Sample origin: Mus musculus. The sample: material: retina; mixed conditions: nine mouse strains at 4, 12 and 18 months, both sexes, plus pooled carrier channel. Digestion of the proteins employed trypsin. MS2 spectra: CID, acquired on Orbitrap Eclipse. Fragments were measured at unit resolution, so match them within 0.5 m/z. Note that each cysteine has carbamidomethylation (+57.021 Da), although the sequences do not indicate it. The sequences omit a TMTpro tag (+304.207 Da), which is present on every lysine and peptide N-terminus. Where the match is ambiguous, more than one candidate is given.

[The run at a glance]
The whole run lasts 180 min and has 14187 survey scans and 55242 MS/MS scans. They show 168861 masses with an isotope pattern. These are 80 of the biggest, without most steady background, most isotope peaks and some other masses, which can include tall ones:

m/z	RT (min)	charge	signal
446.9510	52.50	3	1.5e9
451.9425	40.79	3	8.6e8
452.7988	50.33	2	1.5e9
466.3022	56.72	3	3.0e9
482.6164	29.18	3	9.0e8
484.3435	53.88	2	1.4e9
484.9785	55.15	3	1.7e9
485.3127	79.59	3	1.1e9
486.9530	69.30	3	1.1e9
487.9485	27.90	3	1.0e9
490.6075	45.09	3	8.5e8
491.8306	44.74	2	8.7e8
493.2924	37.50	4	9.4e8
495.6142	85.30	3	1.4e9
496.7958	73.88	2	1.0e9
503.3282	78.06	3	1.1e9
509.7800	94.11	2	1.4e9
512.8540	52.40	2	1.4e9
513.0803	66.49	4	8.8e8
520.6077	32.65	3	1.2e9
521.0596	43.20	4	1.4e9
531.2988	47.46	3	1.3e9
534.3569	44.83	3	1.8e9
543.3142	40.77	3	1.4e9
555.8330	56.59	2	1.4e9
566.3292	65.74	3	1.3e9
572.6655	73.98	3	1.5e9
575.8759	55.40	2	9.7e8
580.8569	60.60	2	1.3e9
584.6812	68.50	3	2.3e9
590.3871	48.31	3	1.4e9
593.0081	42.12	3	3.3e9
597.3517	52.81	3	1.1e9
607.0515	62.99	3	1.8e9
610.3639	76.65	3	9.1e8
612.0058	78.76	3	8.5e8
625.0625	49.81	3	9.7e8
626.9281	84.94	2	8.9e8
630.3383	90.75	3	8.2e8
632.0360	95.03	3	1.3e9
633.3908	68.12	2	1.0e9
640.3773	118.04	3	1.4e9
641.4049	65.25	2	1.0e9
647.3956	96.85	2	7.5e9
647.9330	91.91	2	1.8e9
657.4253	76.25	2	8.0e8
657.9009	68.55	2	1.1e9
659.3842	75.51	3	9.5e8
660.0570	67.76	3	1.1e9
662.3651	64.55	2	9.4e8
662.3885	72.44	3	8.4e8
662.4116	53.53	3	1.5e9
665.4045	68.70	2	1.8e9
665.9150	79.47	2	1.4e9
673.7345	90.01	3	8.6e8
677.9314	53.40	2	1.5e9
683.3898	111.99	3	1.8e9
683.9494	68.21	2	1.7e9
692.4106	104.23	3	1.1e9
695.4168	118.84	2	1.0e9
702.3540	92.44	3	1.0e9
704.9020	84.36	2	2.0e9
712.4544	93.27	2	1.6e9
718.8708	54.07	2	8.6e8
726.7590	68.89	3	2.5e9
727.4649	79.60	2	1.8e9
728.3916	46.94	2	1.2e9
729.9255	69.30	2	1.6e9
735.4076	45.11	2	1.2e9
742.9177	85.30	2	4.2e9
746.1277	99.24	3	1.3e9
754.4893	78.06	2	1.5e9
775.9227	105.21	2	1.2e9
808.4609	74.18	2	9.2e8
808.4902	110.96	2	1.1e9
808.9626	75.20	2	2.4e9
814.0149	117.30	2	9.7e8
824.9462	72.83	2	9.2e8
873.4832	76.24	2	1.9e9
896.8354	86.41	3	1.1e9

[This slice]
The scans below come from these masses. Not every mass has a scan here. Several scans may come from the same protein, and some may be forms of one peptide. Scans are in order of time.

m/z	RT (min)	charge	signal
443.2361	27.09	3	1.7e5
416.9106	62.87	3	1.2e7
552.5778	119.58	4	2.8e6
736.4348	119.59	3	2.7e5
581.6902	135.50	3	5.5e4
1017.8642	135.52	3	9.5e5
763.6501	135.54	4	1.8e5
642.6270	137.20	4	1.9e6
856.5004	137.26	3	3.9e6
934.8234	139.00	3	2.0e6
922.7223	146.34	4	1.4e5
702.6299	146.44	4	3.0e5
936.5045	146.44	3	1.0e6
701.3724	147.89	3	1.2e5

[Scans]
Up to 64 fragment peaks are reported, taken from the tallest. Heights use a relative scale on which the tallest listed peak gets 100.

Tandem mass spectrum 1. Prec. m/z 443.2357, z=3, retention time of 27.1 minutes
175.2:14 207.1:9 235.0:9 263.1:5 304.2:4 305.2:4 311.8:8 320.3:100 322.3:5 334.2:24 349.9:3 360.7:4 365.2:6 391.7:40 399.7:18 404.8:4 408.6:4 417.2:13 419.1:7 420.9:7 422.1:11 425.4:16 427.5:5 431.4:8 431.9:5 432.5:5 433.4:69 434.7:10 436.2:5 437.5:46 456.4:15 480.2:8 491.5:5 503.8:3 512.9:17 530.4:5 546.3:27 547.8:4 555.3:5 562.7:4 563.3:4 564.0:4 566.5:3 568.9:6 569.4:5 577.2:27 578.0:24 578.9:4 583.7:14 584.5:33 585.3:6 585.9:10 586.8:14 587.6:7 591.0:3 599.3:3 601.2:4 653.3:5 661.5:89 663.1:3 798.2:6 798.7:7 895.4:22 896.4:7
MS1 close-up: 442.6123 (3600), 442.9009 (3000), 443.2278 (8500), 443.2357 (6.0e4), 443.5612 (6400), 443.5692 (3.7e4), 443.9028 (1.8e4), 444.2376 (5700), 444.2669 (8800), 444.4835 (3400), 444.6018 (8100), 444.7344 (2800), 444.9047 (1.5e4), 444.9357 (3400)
Explained peaks: 175.2 y1, 304.2 y2, 334.2 b3²⁺, 391.7 b4²⁺, 399.7 y6²⁺, 417.2 y3, 433.4 b1, 437.5 prec-H2O³⁺, 456.4 b5²⁺, 512.9 b6²⁺, 530.4 b2, 546.3 y4, 577.2 b7²⁺, 661.5 y5, 895.4 y7, 896.4 y7 iso1
Putative peptide: QPHDELER
Certainty: almost certain
Competing matches: nothing close

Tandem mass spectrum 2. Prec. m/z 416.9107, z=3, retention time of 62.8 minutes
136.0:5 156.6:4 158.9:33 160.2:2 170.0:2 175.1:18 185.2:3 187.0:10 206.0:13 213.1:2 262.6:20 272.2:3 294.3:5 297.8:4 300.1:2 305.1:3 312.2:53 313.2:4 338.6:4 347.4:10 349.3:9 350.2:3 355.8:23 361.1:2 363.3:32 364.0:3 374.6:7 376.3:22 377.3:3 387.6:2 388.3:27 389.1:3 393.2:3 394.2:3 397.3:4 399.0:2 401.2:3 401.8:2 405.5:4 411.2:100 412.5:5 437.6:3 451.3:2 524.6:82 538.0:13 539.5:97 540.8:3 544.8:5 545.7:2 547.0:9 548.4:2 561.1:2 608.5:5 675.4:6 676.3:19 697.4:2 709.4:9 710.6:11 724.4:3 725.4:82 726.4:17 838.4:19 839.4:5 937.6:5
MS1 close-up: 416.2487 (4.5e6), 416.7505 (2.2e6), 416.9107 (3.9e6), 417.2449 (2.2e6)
Explained peaks: 136.0 imm Y, 156.6 y2²⁺, 158.9 imm W, 175.1 y1, 206.0 y3²⁺, 262.6 y4²⁺, 294.3 y2-H2O, 312.2 y2, 355.8 y5²⁺, 363.3 b3²⁺, 376.3 b1, 377.3 b1 iso1, 393.2 y3-H2O, 394.2 y3-NH3, 411.2 y3, 437.6 y6²⁺, 524.6 y4, 538.0 b6²⁺, 539.5 b2, 710.6 y5, 725.4 b3, 726.4 b3 iso1, 838.4 b4, 839.4 b4 iso1, 937.6 b5
Putative peptide: AYWLVHR
Certainty: almost certain
Competing matches: nothing close

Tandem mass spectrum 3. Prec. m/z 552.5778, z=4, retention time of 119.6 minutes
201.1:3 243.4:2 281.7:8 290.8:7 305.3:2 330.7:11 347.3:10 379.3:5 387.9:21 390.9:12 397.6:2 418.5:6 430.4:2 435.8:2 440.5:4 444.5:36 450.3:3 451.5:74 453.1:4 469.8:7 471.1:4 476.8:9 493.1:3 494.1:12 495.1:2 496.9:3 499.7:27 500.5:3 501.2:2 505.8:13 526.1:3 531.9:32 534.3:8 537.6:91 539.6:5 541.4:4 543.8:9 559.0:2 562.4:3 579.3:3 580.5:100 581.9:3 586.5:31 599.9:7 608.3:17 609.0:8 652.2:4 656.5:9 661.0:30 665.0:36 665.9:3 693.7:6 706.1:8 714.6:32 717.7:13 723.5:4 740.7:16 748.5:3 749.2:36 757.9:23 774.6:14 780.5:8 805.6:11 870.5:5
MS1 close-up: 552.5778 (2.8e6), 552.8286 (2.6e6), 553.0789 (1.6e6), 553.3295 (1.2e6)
Explained peaks: 347.3 y3²⁺, 387.9 b4²⁺, 390.9 y4²⁺, 418.5 b1, 444.5 b5²⁺, 451.5 y1, 559.0 b7²⁺, 580.5 y2, 608.3 b8²⁺, 661.0 y9²⁺, 665.0 b9²⁺, 714.6 b10²⁺, 717.7 y10²⁺, 749.2 b11-H2O²⁺, 757.9 b11²⁺, 774.6 b4 or y11²⁺, 780.5 y4, 805.6 b12-H2O²⁺
Putative peptide: LNQNLNDVLVSLEK
Certainty: almost certain
Competing matches: nothing close

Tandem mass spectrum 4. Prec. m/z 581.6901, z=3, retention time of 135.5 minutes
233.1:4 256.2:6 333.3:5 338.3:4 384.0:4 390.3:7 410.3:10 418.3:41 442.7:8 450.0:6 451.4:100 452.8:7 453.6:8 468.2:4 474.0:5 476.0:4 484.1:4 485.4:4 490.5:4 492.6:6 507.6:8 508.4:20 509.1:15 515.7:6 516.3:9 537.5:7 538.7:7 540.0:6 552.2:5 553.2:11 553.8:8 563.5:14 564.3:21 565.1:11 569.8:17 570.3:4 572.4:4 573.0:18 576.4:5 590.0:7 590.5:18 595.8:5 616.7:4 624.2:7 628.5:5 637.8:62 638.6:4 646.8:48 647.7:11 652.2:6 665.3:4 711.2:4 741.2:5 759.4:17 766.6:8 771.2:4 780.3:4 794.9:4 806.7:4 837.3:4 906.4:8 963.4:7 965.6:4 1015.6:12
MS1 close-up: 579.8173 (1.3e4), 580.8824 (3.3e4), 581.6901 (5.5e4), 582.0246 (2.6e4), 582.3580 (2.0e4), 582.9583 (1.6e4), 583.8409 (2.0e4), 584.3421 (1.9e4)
Explained peaks: 390.3 a1, 410.3 y5-H2O²⁺, 418.3 b1, 451.4 y1, 453.6 b5²⁺, 564.3 y2, 590.5 b8²⁺, 637.8 b9-H2O²⁺, 646.8 b9²⁺, 665.3 y3, 759.4 b4, 906.4 b5, 963.4 b6
Putative peptide: LLDLFGDTLK
Certainty: almost certain
Competing matches: nothing close

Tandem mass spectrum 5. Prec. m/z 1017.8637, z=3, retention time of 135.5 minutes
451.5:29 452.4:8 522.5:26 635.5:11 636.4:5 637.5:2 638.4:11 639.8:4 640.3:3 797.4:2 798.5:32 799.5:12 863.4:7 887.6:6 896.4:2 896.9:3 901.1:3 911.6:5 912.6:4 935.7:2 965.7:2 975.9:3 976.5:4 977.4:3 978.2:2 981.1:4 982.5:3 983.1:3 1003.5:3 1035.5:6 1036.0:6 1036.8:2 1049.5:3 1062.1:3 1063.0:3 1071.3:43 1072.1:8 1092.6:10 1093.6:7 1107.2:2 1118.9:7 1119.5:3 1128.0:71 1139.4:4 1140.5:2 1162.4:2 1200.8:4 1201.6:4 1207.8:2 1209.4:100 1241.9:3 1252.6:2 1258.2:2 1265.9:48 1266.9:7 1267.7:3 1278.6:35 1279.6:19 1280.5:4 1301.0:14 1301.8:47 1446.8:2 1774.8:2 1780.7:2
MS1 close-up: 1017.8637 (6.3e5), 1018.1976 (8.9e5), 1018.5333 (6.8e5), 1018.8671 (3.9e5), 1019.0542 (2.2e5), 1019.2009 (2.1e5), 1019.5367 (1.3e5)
Explained peaks: 451.5 y1, 522.5 y2, 635.5 y3, 636.4 y3 iso1, 638.4 b2, 798.5 y4, 799.5 y4 iso1, 911.6 y5, 965.7 y6-NH3, 1062.1 b15-H2O²⁺, 1071.3 b15²⁺, 1092.6 b6, 1093.6 b6 iso1, 1128.0 b16²⁺, 1207.8 y18²⁺, 1209.4 b17²⁺, 1265.9 b18²⁺, 1278.6 b7, 1279.6 b7 iso1, 1301.0 y19²⁺, 1446.8 b9
Putative peptide: FWPTQQWPAEDTDYAIYLAK
Certainty: almost certain
Competing matches: nothing close

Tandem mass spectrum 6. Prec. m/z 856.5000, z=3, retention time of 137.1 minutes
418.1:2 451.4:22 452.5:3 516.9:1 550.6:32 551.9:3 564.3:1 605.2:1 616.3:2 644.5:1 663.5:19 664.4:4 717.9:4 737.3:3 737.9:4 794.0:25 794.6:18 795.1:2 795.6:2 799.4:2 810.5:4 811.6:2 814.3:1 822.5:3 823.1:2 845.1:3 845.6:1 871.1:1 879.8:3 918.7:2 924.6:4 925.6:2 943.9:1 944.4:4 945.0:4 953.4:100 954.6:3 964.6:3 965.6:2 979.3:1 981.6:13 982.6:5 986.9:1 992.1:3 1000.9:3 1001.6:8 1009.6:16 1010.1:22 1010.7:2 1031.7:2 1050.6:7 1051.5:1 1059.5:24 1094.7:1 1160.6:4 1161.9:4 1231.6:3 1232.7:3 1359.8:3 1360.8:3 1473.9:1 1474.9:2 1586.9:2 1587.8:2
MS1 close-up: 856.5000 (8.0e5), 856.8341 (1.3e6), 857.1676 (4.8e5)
Explained peaks: 451.4 y1, 452.5 y1 iso1, 550.6 y2, 663.5 y3, 664.4 y3 iso1, 794.0 b11²⁺, 810.5 y4, 811.6 y4 iso1, 822.5 b12²⁺, 924.6 y5, 925.6 y5 iso1, 953.4 b14²⁺, 964.6 y6-NH3, 965.6 y6-NH3 iso1, 981.6 y6, 1009.6 b15²⁺, 1031.7 b6, 1059.5 b16²⁺, 1094.7 y7, 1160.6 b7, 1231.6 b8, 1232.7 b8 iso1, 1359.8 b9, 1360.8 b9 iso1, 1473.9 b10, 1586.9 b11, 1587.8 b11 iso1
Putative peptide: LWISNLEAQNLGNFIVK
Certainty: almost certain
Competing matches: nothing close

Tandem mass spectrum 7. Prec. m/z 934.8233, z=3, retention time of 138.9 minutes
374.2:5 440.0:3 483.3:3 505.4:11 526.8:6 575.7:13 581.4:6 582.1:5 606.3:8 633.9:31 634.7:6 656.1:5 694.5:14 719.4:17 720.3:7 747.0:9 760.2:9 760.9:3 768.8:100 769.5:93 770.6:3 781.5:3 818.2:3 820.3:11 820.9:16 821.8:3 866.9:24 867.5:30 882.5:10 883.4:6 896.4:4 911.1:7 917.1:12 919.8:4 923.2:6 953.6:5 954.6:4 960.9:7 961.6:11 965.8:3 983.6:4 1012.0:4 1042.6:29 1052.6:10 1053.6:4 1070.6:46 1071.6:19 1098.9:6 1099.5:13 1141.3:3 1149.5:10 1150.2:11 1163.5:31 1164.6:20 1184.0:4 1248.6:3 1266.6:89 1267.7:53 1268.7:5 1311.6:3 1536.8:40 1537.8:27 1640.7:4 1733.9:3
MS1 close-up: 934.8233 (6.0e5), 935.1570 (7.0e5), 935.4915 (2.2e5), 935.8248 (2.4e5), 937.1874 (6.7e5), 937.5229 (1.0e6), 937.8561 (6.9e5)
Explained peaks: 505.4 y4, 581.4 b2, 606.3 y5, 633.9 b9²⁺, 656.1 y11²⁺, 694.5 b3, 719.4 y6, 747.0 b11²⁺, 760.2 y13-H2O²⁺, 768.8 y13²⁺, 781.5 b4, 820.9 b12²⁺, 866.9 y15²⁺, 882.5 y7, 883.4 y7 iso1, 896.4 b5, 953.6 y8, 960.9 b15²⁺, 983.6 b6, 1042.6 b16²⁺, 1052.6 b7-H2O, 1053.6 b7-H2O iso1, 1070.6 b7, 1071.6 b7 iso1, 1099.5 b17²⁺, 1149.5 b18²⁺ or b8-H2O, 1163.5 y10, 1164.6 y10 iso1, 1184.0 b19-H2O²⁺, 1266.6 b9, 1267.7 b9 iso1, 1536.8 y13, 1537.8 y13 iso1
Putative peptide: YILSDSSPVPEFPLAYLTSENR
Certainty: almost certain
Competing matches: nothing close

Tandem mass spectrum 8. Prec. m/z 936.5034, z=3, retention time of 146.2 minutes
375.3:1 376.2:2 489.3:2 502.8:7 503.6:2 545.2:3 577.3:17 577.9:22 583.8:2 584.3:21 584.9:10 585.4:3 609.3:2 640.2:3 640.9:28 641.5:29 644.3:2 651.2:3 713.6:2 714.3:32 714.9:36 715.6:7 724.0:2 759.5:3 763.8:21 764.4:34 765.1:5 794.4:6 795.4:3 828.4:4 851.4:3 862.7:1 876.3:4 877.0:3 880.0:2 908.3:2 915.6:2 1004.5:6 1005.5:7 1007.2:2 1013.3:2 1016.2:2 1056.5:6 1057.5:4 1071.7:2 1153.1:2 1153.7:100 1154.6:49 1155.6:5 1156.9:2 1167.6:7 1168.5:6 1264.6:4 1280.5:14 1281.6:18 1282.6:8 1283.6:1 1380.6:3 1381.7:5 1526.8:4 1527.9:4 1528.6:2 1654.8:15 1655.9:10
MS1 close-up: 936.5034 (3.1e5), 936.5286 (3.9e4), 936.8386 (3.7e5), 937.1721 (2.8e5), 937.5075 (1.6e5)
Explained peaks: 545.2 y4, 577.3 y10²⁺, 584.3 b7²⁺, 640.9 b8²⁺, 641.5 y11²⁺, 644.3 y5, 714.9 b9²⁺, 759.5 y6, 763.8 b10²⁺, 794.4 b4, 795.4 b4 iso1, 876.3 b12²⁺, 1004.5 b6, 1056.5 y9, 1057.5 y9 iso1, 1153.7 y10, 1154.6 y10 iso1, 1167.6 b7, 1168.5 b7 iso1, 1264.6 y11-NH3, 1280.5 b8, 1281.6 y11, 1282.6 y11 iso1, 1526.8 b10, 1654.8 b11, 1655.9 b11 iso1
Putative peptide: TDLCPIYIFVQPPSLDVLEQR
Certainty: almost certain
Competing matches: nothing close

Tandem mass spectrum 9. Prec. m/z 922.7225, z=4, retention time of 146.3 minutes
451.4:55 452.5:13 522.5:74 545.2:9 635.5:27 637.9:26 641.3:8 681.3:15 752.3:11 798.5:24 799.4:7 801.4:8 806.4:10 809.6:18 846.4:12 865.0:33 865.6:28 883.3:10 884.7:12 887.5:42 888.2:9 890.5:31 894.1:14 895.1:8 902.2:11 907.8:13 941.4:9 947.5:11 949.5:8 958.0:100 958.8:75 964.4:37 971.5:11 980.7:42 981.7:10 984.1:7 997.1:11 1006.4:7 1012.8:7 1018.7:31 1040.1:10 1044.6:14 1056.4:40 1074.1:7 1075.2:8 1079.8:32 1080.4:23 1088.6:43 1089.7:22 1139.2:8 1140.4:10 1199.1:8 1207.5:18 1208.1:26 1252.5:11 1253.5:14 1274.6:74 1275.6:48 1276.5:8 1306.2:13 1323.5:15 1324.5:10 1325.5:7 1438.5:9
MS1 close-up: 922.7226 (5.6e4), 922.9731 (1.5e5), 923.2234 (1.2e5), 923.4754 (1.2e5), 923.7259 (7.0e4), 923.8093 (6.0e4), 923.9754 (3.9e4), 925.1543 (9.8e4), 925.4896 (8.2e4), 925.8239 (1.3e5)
Relative to scan 5, the neutral mass is about 636.29 Da heavier. Shared peaks include scan 5's y1, y2, y3, y4 and y18²⁺. Shifted by that mass: scan 5's b2 to 1274.6 (b7 here).
Explained peaks: 451.4 y1, 522.5 y2, 635.5 y3, 681.3 b3, 798.5 y4, 799.4 y4 iso1, 887.5 y13²⁺, 941.4 b5, 958.0 b12²⁺, 971.5 y14-H2O²⁺, 980.7 y14²⁺, 1006.4 b13²⁺, 1044.6 y15²⁺, 1088.6 b6, 1089.7 b6 iso1, 1207.5 y18²⁺, 1274.6 b7, 1275.6 b7 iso1
Putative peptide: FQTPYFWPTQQWPAEDTDYAIYLAK
Certainty: almost certain
Competing matches: nothing close

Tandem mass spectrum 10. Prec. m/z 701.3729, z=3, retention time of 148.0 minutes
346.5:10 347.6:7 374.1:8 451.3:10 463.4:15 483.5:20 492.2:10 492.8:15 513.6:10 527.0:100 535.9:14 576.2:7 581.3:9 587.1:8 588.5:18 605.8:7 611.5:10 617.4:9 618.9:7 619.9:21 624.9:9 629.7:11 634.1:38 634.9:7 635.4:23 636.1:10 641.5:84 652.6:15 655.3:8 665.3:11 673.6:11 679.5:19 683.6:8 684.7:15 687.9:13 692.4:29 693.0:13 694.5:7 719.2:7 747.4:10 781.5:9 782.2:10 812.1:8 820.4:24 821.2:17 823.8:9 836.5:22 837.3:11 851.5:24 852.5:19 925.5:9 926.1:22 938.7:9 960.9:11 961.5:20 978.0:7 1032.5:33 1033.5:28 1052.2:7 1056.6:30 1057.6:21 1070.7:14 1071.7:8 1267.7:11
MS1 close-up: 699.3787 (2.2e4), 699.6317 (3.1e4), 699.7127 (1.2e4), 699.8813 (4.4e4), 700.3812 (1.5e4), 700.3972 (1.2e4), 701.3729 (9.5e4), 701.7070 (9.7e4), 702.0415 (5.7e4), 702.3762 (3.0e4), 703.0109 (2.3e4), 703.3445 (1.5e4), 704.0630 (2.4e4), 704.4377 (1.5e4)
Relative to scan 7, this peptide measures about 700.35 Da lighter. Shared peaks include scan 7's b2, b3, b4, b7, b9²⁺ and b12²⁺. Moved by the same mass: scan 7's y10 to 463.4 (y4 here), y13 to 836.5 (y7 here).
Explained peaks: 463.4 y4, 581.3 b2, 634.1 b9²⁺, 673.6 b10-H2O²⁺, 694.5 b3, 781.5 b4, 820.4 b12²⁺, 836.5 y7, 837.3 y7 iso1, 925.5 b14²⁺, 1032.5 y9, 1070.7 b7, 1071.7 b7 iso1
Putative peptide: YILSDSSPVPEFPLAY
Certainty: highly likely
Competing matches: nothing close

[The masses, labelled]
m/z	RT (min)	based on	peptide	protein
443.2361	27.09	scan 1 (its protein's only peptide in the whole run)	QPHDELER	Tmem175 (rests on one peptide)
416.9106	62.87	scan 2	AYWLVHR	Rgs9
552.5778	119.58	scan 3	LNQNLNDVLVSLEK	Bin1
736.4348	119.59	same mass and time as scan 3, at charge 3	LNQNLNDVLVSLEK	Bin1
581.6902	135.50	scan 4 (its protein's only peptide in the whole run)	LLDLFGDTLK	Pcnt (rests on one peptide)
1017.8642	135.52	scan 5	FWPTQQWPAEDTDYAIYLAK	Rgs9
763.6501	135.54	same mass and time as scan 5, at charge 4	FWPTQQWPAEDTDYAIYLAK	Rgs9
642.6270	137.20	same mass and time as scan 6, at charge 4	LWISNLEAQNLGNFIVK	Rgs9
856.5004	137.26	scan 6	LWISNLEAQNLGNFIVK	Rgs9
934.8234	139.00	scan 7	YILSDSSPVPEFPLAYLTSENR	Cpt2
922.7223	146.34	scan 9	FQTPYFWPTQQWPAEDTDYAIYLAK	Rgs9
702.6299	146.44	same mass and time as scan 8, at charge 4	TDLCPIYIFVQPPSLDVLEQR	Guk1
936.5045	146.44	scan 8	TDLCPIYIFVQPPSLDVLEQR	Guk1
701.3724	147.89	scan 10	YILSDSSPVPEFPLAY	Cpt2

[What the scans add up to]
- Scans 2, 5, 6 and 9: 4 peptides of Regulator of G-protein signaling 9 (Rgs9, O54828). These scans cover residues 63-79, 103-127 and 186-192 of its 675 residues.
- Scans 7 and 10: 2 peptides of Carnitine O-palmitoyltransferase 2, mitochondrial (Cpt2, P52825). These scans cover residues 275-296 of its 658 residues.